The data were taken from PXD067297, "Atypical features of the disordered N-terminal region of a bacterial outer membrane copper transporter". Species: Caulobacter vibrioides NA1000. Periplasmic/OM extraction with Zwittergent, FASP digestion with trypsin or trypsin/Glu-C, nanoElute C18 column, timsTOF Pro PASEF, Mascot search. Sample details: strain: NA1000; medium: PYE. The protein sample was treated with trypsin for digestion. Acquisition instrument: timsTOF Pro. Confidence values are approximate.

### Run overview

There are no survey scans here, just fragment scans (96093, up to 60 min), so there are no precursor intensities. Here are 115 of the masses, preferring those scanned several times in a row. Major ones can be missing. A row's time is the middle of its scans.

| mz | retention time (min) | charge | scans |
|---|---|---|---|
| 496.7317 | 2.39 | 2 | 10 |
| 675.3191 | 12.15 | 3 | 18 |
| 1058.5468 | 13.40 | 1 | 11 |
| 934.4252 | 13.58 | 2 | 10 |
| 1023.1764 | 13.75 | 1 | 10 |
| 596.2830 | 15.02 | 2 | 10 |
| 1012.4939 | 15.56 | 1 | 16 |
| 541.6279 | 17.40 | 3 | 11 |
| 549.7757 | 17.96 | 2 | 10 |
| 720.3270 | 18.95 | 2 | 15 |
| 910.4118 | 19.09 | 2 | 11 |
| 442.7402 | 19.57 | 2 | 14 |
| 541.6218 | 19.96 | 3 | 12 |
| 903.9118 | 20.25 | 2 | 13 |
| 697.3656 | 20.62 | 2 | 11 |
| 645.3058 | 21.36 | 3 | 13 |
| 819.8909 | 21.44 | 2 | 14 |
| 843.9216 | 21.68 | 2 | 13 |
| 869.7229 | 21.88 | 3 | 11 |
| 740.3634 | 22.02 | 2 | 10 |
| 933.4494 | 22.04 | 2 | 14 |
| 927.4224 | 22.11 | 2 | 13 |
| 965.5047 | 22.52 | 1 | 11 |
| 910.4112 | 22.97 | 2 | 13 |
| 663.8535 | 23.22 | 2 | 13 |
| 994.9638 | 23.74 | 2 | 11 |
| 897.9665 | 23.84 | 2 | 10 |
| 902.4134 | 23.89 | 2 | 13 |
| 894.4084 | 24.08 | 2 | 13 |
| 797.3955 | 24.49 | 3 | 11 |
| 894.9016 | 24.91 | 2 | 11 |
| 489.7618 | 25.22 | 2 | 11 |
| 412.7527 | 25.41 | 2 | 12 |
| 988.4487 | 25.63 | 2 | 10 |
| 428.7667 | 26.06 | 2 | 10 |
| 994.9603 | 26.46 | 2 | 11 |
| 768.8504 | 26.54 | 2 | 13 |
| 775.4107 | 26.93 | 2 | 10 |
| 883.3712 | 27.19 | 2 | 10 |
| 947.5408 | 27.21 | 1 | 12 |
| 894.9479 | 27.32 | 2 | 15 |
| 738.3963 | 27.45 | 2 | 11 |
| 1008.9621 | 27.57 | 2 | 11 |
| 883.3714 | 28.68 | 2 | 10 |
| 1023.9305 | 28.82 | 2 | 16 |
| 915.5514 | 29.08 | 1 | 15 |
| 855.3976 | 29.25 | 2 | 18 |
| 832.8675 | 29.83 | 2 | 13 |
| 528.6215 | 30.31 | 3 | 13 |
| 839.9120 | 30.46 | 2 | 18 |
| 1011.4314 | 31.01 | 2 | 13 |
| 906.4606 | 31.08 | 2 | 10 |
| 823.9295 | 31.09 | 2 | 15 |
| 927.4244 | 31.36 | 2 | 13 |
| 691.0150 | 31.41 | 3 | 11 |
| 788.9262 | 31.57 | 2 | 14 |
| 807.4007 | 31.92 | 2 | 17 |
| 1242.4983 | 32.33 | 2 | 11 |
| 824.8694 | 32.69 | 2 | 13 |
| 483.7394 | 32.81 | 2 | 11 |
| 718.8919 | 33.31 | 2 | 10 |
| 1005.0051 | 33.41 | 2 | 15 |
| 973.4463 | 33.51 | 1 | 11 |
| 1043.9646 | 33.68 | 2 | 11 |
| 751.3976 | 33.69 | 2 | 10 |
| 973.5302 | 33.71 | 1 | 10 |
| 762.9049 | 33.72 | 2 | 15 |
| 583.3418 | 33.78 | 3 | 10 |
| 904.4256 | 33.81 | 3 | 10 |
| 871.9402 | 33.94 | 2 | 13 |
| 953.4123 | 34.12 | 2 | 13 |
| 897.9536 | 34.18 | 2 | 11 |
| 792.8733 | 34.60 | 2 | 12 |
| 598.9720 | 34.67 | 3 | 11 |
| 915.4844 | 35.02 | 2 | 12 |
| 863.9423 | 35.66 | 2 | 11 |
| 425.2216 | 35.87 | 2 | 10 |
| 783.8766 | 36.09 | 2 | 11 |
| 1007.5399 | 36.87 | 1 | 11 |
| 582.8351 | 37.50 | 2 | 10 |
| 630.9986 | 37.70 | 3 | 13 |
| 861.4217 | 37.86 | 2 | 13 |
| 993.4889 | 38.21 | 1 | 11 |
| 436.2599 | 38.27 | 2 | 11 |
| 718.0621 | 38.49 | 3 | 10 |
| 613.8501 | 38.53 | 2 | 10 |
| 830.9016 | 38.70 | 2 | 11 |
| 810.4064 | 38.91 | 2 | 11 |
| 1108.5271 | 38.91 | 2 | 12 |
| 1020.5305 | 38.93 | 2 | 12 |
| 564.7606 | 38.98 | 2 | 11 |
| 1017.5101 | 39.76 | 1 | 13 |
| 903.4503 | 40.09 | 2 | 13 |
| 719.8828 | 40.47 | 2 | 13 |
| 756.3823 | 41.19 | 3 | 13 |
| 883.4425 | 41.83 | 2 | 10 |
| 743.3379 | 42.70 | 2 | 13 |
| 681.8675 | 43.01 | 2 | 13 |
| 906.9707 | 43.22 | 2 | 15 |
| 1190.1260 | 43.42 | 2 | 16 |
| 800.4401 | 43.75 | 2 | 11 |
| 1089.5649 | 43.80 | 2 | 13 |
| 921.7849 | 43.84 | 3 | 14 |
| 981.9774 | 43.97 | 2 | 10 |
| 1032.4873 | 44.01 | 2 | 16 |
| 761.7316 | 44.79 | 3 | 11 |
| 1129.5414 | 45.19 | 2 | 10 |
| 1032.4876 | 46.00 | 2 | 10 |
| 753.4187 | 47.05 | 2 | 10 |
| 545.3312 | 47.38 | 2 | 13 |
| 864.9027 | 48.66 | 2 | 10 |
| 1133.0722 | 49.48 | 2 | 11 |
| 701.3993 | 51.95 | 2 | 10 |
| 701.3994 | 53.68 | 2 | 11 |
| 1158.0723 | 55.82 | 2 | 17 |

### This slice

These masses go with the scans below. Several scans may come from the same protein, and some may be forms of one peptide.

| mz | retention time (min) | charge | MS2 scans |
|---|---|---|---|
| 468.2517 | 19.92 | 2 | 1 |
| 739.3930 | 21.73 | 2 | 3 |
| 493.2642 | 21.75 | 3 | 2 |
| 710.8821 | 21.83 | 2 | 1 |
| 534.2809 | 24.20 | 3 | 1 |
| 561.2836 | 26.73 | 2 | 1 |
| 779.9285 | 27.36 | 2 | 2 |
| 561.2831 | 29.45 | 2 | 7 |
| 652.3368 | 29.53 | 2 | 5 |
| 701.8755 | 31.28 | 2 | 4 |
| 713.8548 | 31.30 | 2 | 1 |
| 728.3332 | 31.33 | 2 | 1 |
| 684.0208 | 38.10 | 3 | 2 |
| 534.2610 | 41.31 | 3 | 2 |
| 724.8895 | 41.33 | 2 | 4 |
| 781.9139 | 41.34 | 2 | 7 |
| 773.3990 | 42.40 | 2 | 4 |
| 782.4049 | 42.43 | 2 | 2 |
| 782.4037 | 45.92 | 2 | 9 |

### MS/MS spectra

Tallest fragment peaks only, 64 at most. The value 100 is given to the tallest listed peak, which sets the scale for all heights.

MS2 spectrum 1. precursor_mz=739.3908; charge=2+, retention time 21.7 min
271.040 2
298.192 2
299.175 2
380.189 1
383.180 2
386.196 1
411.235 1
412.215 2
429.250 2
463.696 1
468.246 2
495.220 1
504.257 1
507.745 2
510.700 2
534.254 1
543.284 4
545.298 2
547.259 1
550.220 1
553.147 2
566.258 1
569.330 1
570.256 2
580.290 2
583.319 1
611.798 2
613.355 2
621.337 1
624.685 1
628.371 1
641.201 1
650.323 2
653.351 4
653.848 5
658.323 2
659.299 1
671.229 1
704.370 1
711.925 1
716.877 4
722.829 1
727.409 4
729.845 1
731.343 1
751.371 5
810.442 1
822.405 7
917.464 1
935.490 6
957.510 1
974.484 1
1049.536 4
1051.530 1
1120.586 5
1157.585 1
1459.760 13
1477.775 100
First choice: ATK[+57.0215]ANLATFEAQR, favoured, 75%
Ions assigned: b(4)-18 (411.235); b(4)-17 (412.215); b(4) (429.250); y(8)^2+ (468.246); b(5) (543.284); y(5) (650.323); y(11)^2+ (653.351); y(11)^2+ 13C (653.848); b(7) (727.409); y(6) (751.371); b(8)-18 (810.442); y(7) (822.405); y(8) (935.490); b(9)-18 (957.510); y(9) (1049.536); y(10) (1120.586); b(11)-18 (1157.585); prec (1477.775)

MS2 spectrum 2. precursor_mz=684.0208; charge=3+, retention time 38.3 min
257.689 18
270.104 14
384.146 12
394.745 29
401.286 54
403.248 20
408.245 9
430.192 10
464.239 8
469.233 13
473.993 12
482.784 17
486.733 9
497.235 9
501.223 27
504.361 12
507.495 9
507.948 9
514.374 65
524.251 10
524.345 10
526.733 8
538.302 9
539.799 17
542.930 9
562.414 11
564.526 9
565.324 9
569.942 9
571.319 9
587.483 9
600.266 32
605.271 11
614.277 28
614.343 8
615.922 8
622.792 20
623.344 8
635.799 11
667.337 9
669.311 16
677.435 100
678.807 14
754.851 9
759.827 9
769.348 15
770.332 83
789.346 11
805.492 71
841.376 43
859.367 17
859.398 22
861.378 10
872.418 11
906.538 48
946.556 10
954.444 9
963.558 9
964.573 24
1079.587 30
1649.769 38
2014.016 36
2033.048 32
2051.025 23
First choice: ESAAKN[+0.9840]GEALDGTQYILIR, favoured, 80%
Ions assigned: y(4)^2+ (257.689); b(3)-18 (270.104); y(3) (401.286); y(6)^2+ (403.248); b(9)^2+ (430.192); b(5)-18 (469.233); b(10)^2+ (486.733); y(4) (514.374); y(9)^2+ (539.799); b(13)-18^2+ (614.277); y(11)-17^2+ (623.344); y(5) (677.435); b(8)-18 (770.332); y(6) (805.492); b(9)-18 (841.376); b(9) (859.367); y(7) (906.538); b(10)-18 (954.444); y(8) (963.558); b(16) (1649.769)

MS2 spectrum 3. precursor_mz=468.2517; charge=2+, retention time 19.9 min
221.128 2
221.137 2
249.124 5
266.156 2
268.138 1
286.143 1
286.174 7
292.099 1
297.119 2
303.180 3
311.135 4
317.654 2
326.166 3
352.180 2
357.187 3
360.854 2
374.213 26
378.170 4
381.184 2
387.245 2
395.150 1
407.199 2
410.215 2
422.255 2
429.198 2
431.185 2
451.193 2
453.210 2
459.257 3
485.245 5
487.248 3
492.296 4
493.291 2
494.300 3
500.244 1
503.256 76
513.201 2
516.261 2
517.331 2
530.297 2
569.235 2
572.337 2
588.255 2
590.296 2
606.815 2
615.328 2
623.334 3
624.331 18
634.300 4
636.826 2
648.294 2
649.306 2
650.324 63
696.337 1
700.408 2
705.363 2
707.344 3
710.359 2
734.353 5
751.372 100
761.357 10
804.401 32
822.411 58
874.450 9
First choice: LATFEAQR, secure, 99%
Ions assigned: internal TF-28 (221.128); internal TF (249.124); b(3) (286.174); y(2) (303.180); y(3)-17 (357.187); y(3) (374.213); y(4)-18 (485.245); y(4) (503.256); y(5) (650.324); y(6)-17 (734.353); y(6) (751.372); y(7)-18 (804.401); y(7) (822.411)

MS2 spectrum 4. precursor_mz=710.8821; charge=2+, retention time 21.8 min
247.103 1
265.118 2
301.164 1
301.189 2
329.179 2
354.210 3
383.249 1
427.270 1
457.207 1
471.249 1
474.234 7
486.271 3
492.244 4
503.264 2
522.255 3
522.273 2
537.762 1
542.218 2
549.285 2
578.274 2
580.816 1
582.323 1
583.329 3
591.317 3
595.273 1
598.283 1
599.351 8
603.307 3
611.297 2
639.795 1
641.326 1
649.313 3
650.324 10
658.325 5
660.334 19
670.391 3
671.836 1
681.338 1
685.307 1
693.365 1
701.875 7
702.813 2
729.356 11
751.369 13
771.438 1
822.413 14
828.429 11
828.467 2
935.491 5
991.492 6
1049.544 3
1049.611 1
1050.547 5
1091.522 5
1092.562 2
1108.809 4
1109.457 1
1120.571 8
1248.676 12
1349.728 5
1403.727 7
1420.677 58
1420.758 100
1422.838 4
Relative to scan 3, this peptide measures about 485.26 Da heavier. Recurring here: scan 3's y(4), y(5), y(6) and y(7). Moved by the same mass: that scan's b(3) to 771.438 (b(8) here).
First choice: ATKANLATFEAQR, secure, 99%
Ions assigned: b(3) (301.189); b(4)-18 (354.210); internal KANL (427.270); b(5) (486.271); y(4) (503.264); b(6)-17 (582.323); b(6) (599.351); y(5) (650.324); b(7) (670.391); prec-18^2+ (701.875); y(6) (751.369); b(8) (771.438); y(7) (822.413); y(8) (935.491); y(9) (1049.544); y(10) (1120.571); y(11) (1248.676); y(12) (1349.728); prec (1420.758)

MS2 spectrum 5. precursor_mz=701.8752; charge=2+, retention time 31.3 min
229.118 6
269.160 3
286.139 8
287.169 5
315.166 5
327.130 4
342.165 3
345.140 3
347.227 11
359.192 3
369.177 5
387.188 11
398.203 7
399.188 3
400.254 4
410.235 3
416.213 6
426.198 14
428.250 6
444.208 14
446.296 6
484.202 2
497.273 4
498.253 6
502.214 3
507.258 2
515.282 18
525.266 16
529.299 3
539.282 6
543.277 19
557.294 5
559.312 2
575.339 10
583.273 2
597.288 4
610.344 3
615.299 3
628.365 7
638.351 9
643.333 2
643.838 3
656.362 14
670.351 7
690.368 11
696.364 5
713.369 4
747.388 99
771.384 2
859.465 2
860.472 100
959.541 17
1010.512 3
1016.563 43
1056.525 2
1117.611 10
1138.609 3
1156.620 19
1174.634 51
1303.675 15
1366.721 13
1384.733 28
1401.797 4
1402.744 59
First choice: VEGTGVLGDEVTVK, secure, 99%
Ions assigned: b(2) (229.118); b(3) (286.139); internal GTGV (315.166); internal EGTG (345.140); y(3) (347.227); a(4) (359.192); b(4)-18 (369.177); b(4) (387.188); a(5) (416.213); b(5)-18 (426.198); b(5) (444.208); y(4) (446.296); a(6) (515.282); b(6)-18 (525.266); b(6) (543.277); y(11)^2+ (559.312); y(5) (575.339); a(7) (628.365); b(7)-18 (638.351); y(13)-18^2+ (643.333); y(13)-18^2+ 13C (643.838); b(7) (656.362); y(6) (690.368); y(7) (747.388); y(8) (860.472); y(9) (959.541); y(10) (1016.563); b(11) (1056.525); y(11) (1117.611); y(12)-18 (1156.620); y(12) (1174.634); y(13) (1303.675); prec (1402.744)

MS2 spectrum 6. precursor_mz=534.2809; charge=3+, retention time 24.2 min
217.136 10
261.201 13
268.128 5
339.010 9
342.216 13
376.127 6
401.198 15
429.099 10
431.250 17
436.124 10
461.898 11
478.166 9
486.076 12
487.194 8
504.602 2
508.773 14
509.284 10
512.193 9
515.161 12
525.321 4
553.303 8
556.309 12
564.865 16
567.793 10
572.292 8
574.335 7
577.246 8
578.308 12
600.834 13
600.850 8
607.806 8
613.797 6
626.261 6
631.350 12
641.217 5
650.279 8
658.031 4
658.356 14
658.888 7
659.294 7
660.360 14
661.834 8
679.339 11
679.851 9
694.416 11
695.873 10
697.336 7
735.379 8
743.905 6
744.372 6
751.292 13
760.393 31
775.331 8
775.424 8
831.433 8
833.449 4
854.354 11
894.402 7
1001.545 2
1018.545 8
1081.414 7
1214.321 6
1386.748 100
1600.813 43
First choice: DVADAIK[+57.0215]AEGGKVDR, favoured, 75%
Ions assigned: b(3)-18 (268.128); internal GGKV (342.216); y(9)^2+ (508.773); y(5)-18 (556.309); y(5) (574.335); y(11)^2+ (600.834); y(6) (631.350); y(12)^2+ (658.356); y(7) (760.393); y(8) (831.433); y(13) (1386.748)

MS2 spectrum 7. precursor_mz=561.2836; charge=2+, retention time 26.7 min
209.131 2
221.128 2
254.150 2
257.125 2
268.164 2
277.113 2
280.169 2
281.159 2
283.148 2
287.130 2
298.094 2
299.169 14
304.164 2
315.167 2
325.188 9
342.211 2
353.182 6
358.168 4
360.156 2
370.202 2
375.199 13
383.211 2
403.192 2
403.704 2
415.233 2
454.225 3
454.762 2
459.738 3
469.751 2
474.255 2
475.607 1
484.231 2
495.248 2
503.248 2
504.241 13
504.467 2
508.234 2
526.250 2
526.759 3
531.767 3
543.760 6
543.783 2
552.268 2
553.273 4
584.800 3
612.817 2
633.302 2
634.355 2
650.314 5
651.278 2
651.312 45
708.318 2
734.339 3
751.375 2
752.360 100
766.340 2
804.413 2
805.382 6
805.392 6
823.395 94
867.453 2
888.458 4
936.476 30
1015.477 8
First choice: ANLATFEAQ[+0.9840]R, secure, 99%
Ions assigned: b(3)-18 (281.159); y(2)-17 (287.130); b(3) (299.169); y(2) (304.164); b(4)-17 (353.182); y(3)-17 (358.168); b(4) (370.202); y(3) (375.199); y(7)-18^2+ (403.192); b(5)-17 (454.225); y(8)-18^2+ (459.738); y(4) (504.241); prec-18^2+ (552.268); y(5)-18 (633.302); y(5) (651.312); y(6)-18 (734.339); y(6) (752.360); y(7)-18 (805.382); y(7) (823.395); y(8) (936.476)

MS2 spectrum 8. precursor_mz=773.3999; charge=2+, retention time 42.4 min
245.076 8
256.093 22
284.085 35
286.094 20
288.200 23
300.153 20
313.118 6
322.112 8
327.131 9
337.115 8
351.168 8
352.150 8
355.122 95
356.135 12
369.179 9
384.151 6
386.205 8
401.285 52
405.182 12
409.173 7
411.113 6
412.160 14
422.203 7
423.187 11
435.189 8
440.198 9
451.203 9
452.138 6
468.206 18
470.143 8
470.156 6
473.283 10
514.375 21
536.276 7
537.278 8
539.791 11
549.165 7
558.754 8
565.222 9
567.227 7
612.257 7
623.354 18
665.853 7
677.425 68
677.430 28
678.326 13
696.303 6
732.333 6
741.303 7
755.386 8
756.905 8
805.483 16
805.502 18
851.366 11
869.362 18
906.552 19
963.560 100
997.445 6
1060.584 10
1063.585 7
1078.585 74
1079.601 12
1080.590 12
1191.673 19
First choice: N[-17.0265]GEALDGTQYILIR, favoured, 70%
Ions assigned: a(3) (256.093); b(3) (284.085); y(2) (288.200); internal ALD (300.153); a(4) (327.131); b(4)-18 (337.115); b(4) (355.122); y(3) (401.285); b(5) (468.206); y(8)-18^2+ (473.283); y(4) (514.375); y(9)^2+ (539.791); b(6)-18 (565.222); y(11)-17^2+ (623.354); y(5) (677.430); b(8) (741.303); y(6) (805.502); b(9)-18 (851.366); b(9) (869.362); y(7) (906.552); y(8) (963.560); y(9)-18 (1060.584); y(9) (1078.585); y(10) (1191.673)

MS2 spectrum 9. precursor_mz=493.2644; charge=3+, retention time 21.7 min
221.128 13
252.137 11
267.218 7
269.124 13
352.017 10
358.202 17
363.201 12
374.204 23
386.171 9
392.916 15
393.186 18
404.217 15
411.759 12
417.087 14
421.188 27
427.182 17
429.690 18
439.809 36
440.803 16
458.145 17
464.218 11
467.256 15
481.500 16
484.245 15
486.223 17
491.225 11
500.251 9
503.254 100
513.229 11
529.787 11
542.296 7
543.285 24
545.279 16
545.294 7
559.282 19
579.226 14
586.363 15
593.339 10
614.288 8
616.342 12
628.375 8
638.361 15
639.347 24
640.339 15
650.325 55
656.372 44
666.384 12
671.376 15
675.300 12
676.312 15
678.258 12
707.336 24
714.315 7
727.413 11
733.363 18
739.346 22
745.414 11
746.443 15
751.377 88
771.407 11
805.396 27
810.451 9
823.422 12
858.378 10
Against scan 4, this peptide measures about 57.02 Da heavier. Shared peaks include scan 4's y(4), y(5) and y(6). Shifted by that mass: that scan's b(3) to 358.202, b(5) to 543.285, b(6) to 656.372, b(7) to 727.413.
First choice: ATK[+57.0215]ANLATFEAQR, favoured, 65%; [+57.0215]-ATKANLATFEAQR, outside chance, 5%
The peaks do not settle the modification site.
Ions assigned (first sequence): y(4)^2+ (252.137); b(3) (358.202); y(4)-17 (486.223); y(4) (503.254); b(5) (543.285); a(6) (628.375); b(6)-18 (638.361); b(6)-17 (639.347); y(5) (650.325); b(6) (656.372); b(7) (727.413); y(6)-18 (733.363); y(6) (751.377); y(7)-17 (805.396); b(8)-18 (810.451)

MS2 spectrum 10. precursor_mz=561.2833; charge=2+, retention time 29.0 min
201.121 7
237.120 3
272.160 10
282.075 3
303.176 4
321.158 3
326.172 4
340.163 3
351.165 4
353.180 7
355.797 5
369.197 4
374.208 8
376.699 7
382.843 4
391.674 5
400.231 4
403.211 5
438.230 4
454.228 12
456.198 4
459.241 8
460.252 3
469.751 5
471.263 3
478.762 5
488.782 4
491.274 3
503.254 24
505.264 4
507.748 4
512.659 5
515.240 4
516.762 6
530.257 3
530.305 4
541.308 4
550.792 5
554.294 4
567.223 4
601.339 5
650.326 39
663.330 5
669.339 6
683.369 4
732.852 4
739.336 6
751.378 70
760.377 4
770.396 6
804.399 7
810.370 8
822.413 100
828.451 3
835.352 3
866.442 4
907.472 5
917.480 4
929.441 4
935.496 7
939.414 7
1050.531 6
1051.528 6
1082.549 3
Relative to scan 3, this peptide measures about 186.06 Da heavier. Recurring here: scan 3's y(2), y(3), y(4), y(5), y(6) and y(7).
First choice: AN[+0.9840]LATFEAQR, secure, 99%
Ions assigned: a(3) (272.160); y(2) (303.176); b(4)-18 (353.180); y(3) (374.208); b(5)-18 (454.228); y(8)-18^2+ (459.241); y(4) (503.254); y(9)-18^2+ (516.762); y(5) (650.326); y(6) (751.378); y(7)-18 (804.399); y(7) (822.413); y(8)-18 (917.480); b(9)-18 (929.441); y(8) (935.496); y(9) (1050.531); y(9) 13C (1051.528)

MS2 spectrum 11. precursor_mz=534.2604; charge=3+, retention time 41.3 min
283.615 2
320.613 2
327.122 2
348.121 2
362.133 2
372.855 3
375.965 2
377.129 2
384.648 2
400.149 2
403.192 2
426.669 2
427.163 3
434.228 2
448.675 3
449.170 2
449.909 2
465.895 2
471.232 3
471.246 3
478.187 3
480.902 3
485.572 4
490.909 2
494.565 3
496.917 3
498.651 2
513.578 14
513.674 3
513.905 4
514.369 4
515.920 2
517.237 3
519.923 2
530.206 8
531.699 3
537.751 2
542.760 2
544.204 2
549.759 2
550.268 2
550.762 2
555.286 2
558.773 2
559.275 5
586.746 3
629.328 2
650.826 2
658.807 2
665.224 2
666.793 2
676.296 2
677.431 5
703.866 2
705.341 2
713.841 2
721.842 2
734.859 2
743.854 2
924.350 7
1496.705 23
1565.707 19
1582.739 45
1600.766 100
First choice: NGEALDGTQYILIR with a calcium ion in place of two protons (+37.947 Da) (unlocalised), uncertain, 40%
Ions assigned: y(4) (514.369); y(9)-18^2+ (549.759); y(9)-17^2+ (550.268); y(9)^2+ (558.773); y(11)^2+ (650.826); y(5) (677.431); y(13)-18^2+ (734.859); y(13)^2+ (743.854); b(9) (924.350); prec (1600.766)

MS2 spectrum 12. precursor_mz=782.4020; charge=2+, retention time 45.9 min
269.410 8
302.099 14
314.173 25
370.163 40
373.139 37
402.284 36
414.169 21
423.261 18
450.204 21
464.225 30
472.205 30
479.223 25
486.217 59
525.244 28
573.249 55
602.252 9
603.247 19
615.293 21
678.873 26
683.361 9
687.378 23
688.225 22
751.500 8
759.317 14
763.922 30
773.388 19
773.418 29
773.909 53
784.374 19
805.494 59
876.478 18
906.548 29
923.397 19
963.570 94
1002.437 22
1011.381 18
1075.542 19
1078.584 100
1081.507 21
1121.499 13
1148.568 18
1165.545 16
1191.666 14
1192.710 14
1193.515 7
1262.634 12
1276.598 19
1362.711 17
First choice: N[+0.9840]GEALDGTQYILIR, probable, 95%
Ions assigned: b(3) (302.099); internal EAL (314.173); b(4) (373.139); b(5) (486.217); y(12)-18^2+ (687.378); b(8) (759.317); prec-18^2+ (773.388); y(6) (805.494); y(7) (906.548); y(8) (963.570); y(9) (1078.584); y(10) (1191.666); b(12) (1276.598)

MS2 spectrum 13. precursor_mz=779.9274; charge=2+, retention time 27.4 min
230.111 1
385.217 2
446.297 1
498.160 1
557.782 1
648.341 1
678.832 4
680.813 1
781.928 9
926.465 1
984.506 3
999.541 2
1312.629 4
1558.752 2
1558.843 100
First choice: RVEGTGVLGDEVTVK, uncertain, 60%
Ions assigned: b(3) (385.217); y(4) (446.297); b(13)-18^2+ (648.341); b(10) (984.506); y(10)-17 (999.541); prec (1558.843)

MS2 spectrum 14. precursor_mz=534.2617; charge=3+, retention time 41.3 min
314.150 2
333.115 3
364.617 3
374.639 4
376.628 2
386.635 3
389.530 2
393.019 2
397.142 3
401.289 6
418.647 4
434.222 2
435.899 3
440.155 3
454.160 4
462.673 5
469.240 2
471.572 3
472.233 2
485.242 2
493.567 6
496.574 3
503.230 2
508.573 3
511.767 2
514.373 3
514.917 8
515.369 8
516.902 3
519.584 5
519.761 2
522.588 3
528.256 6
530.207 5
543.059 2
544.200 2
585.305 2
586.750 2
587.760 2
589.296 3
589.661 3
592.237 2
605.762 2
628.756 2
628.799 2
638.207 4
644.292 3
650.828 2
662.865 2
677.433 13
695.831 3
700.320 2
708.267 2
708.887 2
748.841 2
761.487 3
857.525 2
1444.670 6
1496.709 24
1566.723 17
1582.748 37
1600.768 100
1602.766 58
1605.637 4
First choice: NGEALDGTQYILIR plus a potassium ion in place of a proton (+37.956 Da), site not determined, uncertain, 40%
Ions assigned: y(3) (401.289); b(5) (485.242); y(4) (514.373); prec-18^3+ (528.256); b(6) (638.207); y(11)^2+ (650.828); y(5) (677.433); prec (1600.768)

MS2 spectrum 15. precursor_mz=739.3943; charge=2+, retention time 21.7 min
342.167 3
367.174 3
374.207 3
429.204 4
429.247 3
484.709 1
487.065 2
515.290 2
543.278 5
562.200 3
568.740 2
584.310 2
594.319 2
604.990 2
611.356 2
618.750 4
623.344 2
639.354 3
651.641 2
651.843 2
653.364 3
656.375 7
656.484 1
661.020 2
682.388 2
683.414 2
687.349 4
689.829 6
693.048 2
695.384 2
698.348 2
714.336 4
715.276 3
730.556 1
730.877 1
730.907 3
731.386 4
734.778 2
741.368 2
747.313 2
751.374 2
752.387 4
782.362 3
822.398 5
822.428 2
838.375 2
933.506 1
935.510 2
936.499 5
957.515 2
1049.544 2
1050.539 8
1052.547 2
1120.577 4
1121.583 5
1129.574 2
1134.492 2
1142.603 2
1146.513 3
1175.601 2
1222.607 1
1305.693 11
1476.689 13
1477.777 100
Against scan 4, this peptide measures about 57.02 Da heavier. Shared peaks include scan 4's y(6), y(7), y(8), y(9) and y(10). Shifted by that mass: scan 4's b(6) to 656.375, y(11) to 1305.693.
First choice: ATK[+57.0215]ANLATFEAQR, probable, 90%
Ions assigned: y(3) (374.207); b(4) (429.247); a(5) (515.290); b(5) (543.278); b(6)-17 (639.354); b(6) (656.375); prec-17^2+ (730.877); y(6) (751.374); y(7) (822.398); y(8) (935.510); b(9)-18 (957.515); y(9) (1049.544); y(10) (1120.577); y(10) 13C (1121.583); b(11) (1175.601); y(11) (1305.693); prec (1477.777)

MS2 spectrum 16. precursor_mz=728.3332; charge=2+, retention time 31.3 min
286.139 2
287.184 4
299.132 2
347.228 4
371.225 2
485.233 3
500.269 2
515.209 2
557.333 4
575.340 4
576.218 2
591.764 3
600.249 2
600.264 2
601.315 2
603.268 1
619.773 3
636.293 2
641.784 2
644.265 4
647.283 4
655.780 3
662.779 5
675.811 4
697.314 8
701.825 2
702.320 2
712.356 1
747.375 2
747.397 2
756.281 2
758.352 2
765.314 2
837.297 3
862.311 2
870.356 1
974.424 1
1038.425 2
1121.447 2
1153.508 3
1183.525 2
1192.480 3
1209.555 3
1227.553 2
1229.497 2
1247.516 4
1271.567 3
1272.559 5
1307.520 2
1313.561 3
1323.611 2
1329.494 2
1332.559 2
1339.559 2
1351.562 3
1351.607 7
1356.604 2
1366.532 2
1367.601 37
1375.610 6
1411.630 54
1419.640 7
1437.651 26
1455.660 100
First choice: VEGTGVLGDEVTVK with an iron(III) ion in place of three protons (+52.911 Da); the site is not settled, uncertain, 40%
Ions assigned: b(3) (286.139); y(3) (347.228); y(5)-18 (557.333); y(5) (575.340); y(11)-17 (1153.508); b(12)-18 (1192.480); y(12) (1227.553); y(13)-17 (1339.559); y(13) (1356.604); prec (1455.660)

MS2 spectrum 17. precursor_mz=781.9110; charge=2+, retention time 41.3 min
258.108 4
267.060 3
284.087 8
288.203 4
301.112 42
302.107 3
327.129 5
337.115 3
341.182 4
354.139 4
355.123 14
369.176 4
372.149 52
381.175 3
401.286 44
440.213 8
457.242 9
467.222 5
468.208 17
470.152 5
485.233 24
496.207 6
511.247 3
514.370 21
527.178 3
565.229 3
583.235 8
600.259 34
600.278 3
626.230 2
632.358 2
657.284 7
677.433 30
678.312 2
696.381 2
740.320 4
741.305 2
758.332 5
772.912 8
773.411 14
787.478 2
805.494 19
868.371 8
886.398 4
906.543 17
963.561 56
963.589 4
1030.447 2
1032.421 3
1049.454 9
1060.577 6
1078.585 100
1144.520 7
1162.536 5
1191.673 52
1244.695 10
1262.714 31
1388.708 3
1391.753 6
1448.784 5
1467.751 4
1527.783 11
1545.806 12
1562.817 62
Relative to scan 12, the neutral mass is about 0.98 Da lighter. The peaks in common include that scan's y(6), y(7), y(8), y(9) and y(10). Shifted by that mass: scan 12's b(3) to 301.112, b(4) to 372.149, b(5) to 485.233, b(8) to 758.332.
First choice: NGEALDGTQYILIR, secure, 99%
Ions assigned: internal GEA (258.108); b(3)-17 (284.087); y(2) (288.203); b(3) (301.112); b(4)-18 (354.139); b(4)-17 (355.123); b(4) (372.149); y(3) (401.286); a(5) (457.242); b(5)-18 (467.222); b(5)-17 (468.208); b(5) (485.233); y(4) (514.370); b(6)-17 (583.235); b(6) (600.259); b(7) (657.284); y(5) (677.433); y(12)^2+ (696.381); b(8)-18 (740.320); b(8)-17 (741.305); b(8) (758.332); prec-18^2+ (772.912); prec-18^2+ 13C (773.411); y(6) (805.494); b(9)-18 (868.371); b(9) (886.398); y(7) (906.543); y(8) (963.561); b(10)-17 (1032.421); b(10) (1049.454); y(9)-18 (1060.577); y(9) (1078.585); b(11)-18 (1144.520); b(11) (1162.536); y(10) (1191.673); y(11)-18 (1244.695); y(11) (1262.714); b(13) (1388.708); y(12) (1391.753); y(13) (1448.784); prec (1562.817)

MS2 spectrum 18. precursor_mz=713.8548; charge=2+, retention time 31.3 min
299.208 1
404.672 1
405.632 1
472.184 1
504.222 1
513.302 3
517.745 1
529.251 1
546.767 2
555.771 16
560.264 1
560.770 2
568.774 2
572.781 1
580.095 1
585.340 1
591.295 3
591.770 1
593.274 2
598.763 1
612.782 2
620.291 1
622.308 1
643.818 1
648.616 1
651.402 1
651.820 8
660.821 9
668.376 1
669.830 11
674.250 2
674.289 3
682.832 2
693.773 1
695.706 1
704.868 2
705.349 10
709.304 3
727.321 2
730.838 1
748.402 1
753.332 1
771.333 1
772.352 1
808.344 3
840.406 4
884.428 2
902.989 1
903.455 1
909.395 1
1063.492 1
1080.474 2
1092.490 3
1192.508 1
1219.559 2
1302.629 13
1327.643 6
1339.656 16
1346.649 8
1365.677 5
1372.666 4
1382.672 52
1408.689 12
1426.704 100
First choice: VEGTGVLGDEVTVK and an aluminium ion in place of three protons (+23.958 Da), position not fixed by the fragments, uncertain, 40%
Ions assigned: y(12)-17^2+ (591.295); prec-17^2+ (705.349); y(7)-18 (753.332); y(7) (771.333); y(8) (884.428); b(11) (1080.474); y(13) (1327.643); prec (1426.704)

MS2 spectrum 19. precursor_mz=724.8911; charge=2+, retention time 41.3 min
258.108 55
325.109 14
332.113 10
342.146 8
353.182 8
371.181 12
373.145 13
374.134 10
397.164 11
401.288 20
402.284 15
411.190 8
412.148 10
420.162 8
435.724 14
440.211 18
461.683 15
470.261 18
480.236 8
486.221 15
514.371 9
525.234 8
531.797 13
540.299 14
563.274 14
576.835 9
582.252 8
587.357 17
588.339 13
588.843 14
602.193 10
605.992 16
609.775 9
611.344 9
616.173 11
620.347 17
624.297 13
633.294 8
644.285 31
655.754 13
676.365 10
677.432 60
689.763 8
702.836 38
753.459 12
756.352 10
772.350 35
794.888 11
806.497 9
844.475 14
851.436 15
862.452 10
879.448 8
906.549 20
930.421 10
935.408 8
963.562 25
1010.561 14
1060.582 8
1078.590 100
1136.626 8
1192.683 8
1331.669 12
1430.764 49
Against scan 17, this peptide measures about 114.04 Da lighter. Shared peaks include that scan's y(3), y(4), y(5), y(7), y(8) and y(9). Shifted by that mass: that scan's b(4) to 258.108 (b(3) here), b(6) to 486.221 (b(5) here), b(8) to 644.285 (b(7) here), b(9) to 772.350 (b(8) here), b(10) to 935.408 (b(9) here).
First choice: GEALDGTQYILIR, secure, 99%
Ions assigned: b(3) (258.108); b(4)-18 (353.182); y(3) (401.288); b(5) (486.221); y(4) (514.371); b(6)-18 (525.234); b(7) (644.285); y(5) (677.432); b(8) (772.350); y(7) (906.549); b(9) (935.408); y(8) (963.562); y(9)-18 (1060.582); y(9) (1078.590)

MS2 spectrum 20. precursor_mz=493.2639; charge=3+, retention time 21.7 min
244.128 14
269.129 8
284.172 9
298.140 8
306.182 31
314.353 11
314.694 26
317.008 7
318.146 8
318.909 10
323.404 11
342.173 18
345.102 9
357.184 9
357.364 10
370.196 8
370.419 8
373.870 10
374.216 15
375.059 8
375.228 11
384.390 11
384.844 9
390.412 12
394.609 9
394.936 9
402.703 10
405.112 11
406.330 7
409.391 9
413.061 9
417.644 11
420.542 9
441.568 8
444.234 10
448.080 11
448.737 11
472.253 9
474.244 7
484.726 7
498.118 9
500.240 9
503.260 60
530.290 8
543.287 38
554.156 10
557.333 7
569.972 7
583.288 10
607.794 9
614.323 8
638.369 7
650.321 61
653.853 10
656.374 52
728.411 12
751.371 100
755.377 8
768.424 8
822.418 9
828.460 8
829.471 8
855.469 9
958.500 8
The same neutral mass as scan 15, in a different charge state and at about the same time. The peaks in common include scan 15's b(5), b(6), y(3) and y(6).
First choice: ATK[+57.0215]ANLATFEAQR, favoured, 65%; [+57.0215]-ATKANLATFEAQR, outside chance, 10%
The peaks do not settle the modification site.
Ions assigned (first sequence): y(3)-17 (357.184); y(3) (374.216); y(7)-18^2+ (402.703); internal TK[+57.0215]AN (472.253); y(4) (503.260); b(5) (543.287); b(6)-18 (638.369); y(5) (650.321); b(6) (656.374); y(6) (751.371); y(7) (822.418); b(8) (828.460); b(8) 13C (829.471); b(9)-17 (958.500)

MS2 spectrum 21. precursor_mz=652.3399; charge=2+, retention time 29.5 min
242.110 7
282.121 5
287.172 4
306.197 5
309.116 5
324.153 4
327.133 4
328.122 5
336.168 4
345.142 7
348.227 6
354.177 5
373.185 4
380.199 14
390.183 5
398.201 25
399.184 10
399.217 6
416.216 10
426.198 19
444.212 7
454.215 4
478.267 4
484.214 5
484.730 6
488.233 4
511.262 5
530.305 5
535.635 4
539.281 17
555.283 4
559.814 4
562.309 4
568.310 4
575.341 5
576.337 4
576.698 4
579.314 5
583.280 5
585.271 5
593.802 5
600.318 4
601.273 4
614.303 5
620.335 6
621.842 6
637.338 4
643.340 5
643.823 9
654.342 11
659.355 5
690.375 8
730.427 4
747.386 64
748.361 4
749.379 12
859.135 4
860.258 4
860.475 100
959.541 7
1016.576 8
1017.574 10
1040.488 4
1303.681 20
Against scan 5, the neutral mass is about 99.07 Da lighter. Shared peaks include that scan's y(5), y(6), y(7), y(8), y(9) and y(10). Shifted by that mass: scan 5's b(5) to 345.142 (b(4) here), b(6) to 444.212 (b(5) here).
First choice: EGTGVLGDEVTVK, secure, 99%
Ions assigned: b(4)-18 (327.133); b(4) (345.142); a(5) (416.216); b(5)-18 (426.198); b(5) (444.212); b(6)-18 (539.281); y(5) (575.341); y(12)-17^2+ (579.314); b(7) (614.303); prec-18^2+ (643.340); prec-17^2+ (643.823); y(6) (690.375); y(7) (747.386); y(8) (860.475); y(9) (959.541); y(10) (1016.576); y(10) 13C (1017.574); b(11)-18 (1040.488); prec (1303.681)

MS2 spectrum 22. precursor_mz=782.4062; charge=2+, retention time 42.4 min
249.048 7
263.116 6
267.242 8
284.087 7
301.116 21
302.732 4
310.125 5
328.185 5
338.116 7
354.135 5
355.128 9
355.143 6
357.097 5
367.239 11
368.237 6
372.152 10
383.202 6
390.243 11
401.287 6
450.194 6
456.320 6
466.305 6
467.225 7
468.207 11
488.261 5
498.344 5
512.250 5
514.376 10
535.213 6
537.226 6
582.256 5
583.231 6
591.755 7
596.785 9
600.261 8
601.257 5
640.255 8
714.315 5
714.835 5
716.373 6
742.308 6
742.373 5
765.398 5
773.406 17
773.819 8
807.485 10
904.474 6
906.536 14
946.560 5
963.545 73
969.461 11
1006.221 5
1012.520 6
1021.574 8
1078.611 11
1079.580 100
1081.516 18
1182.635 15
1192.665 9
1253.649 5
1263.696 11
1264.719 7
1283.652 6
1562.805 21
Against scan 17, the neutral mass is about 0.99 Da heavier. Recurring here: scan 17's b(3), b(4), b(6), y(3) and y(4). Shifted by that mass: that scan's y(9) to 1079.580, y(10) to 1192.665, y(11) to 1263.696.
First choice: NGEALDGTQ[+0.9840]YILIR, favoured, 65%
Ions assigned: b(3)-17 (284.087); b(3) (301.116); b(4)-17 (355.128); b(4) (372.152); internal YIL (390.243); y(3) (401.287); b(5)-18 (467.225); b(5)-17 (468.207); y(4) (514.376); b(6)-18 (582.256); b(6)-17 (583.231); b(6) (600.261); b(7)-17 (640.255); y(13)-18^2+ (716.373); prec-18^2+ (773.406); y(9) (1079.580); y(10) (1192.665); y(11) (1263.696)

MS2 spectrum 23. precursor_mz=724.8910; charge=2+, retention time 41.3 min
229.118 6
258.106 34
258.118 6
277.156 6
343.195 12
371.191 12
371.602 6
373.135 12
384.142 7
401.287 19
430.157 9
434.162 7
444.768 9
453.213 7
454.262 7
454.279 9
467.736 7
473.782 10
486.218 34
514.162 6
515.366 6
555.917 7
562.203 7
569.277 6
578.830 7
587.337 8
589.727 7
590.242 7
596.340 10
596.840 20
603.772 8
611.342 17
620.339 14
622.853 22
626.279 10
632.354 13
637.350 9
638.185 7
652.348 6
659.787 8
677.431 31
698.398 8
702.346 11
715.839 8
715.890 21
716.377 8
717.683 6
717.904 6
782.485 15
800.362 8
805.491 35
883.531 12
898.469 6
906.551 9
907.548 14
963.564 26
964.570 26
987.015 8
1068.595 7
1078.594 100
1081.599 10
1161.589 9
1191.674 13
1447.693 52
The same precursor as scan 19 and at about the same time. Shared peaks include that scan's b(3), b(5), y(3), y(5), y(7), y(8) and y(9).
First choice: GEALDGTQYILIR, secure, 99%
Ions assigned: internal LD (229.118); b(3) (258.106); internal YI (277.156); a(4) (343.195); b(4) (371.191); y(3) (401.287); y(7)-18^2+ (444.768); b(5) (486.218); y(10)-18^2+ (587.337); y(10)^2+ (596.340); y(11)-18^2+ (622.853); b(7)-18 (626.279); y(5) (677.431); prec-18^2+ (715.890); prec-17^2+ (716.377); y(6) (805.491); y(7) (906.551); y(8) (963.564); y(8) 13C (964.570); y(9) (1078.594); b(11) (1161.589); y(10) (1191.674)

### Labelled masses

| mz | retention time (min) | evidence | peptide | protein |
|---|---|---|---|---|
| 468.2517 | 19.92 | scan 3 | LATFEAQR | rplI |
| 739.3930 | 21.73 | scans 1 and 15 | ATK[+57.0215]ANLATFEAQR | rplI |
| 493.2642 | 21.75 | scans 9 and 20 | ATK[+57.0215]ANLATFEAQR (uncertain) | rplI, if the peptide is right |
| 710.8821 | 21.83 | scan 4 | ATKANLATFEAQR | rplI |
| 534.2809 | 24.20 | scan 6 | DVADAIK[+57.0215]AEGGKVDR (uncertain) | rplI, if the peptide is right |
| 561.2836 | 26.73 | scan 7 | ANLATFEAQ[+0.9840]R | rplI |
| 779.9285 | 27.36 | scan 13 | RVEGTGVLGDEVTVK (uncertain) | rplI, if the peptide is right |
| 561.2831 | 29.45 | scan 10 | AN[+0.9840]LATFEAQR | rplI |
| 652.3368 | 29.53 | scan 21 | EGTGVLGDEVTVK | rplI |
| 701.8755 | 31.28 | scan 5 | VEGTGVLGDEVTVK | rplI |
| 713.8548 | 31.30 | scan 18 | VEGTGVLGDEVTVK and an aluminium ion in place of three protons (+23.958 Da), position not fixed by the fragments (only a guess) | rplI, if the peptide is right |
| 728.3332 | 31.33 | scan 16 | VEGTGVLGDEVTVK and an iron(III) ion in place of three protons (+52.911 Da), position not fixed by the fragments (only a guess) | rplI, if the peptide is right |
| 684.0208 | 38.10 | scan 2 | ESAAKN[+0.9840]GEALDGTQYILIR (uncertain) | rplI, if the peptide is right |
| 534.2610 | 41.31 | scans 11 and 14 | NGEALDGTQYILIR, carrying a calcium ion in place of two protons (+37.947 Da) at an undetermined site (only a guess) | rplI, if the peptide is right |
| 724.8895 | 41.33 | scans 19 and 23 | GEALDGTQYILIR | rplI |
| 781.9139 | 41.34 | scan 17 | NGEALDGTQYILIR | rplI |
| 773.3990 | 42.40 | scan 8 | N[-17.0265]GEALDGTQYILIR (uncertain) | rplI, if the peptide is right |
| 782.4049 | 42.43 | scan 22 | NGEALDGTQ[+0.9840]YILIR (uncertain) | rplI, if the peptide is right |
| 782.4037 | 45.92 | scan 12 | N[+0.9840]GEALDGTQYILIR | rplI |

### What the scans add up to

- Scans 3, 4, 5, 7, 10, 12, 15, 17, 19, 21 and 23: 7 peptides of Large ribosomal subunit protein bL9 (rplI, B8GVN4). These scans cover residues 9-22, 39-51 and 68-81 of its 194 residues. Scans 1, 2, 6, 8, 9, 11, 13, 14, 16, 18, 20 and 22 may belong here too.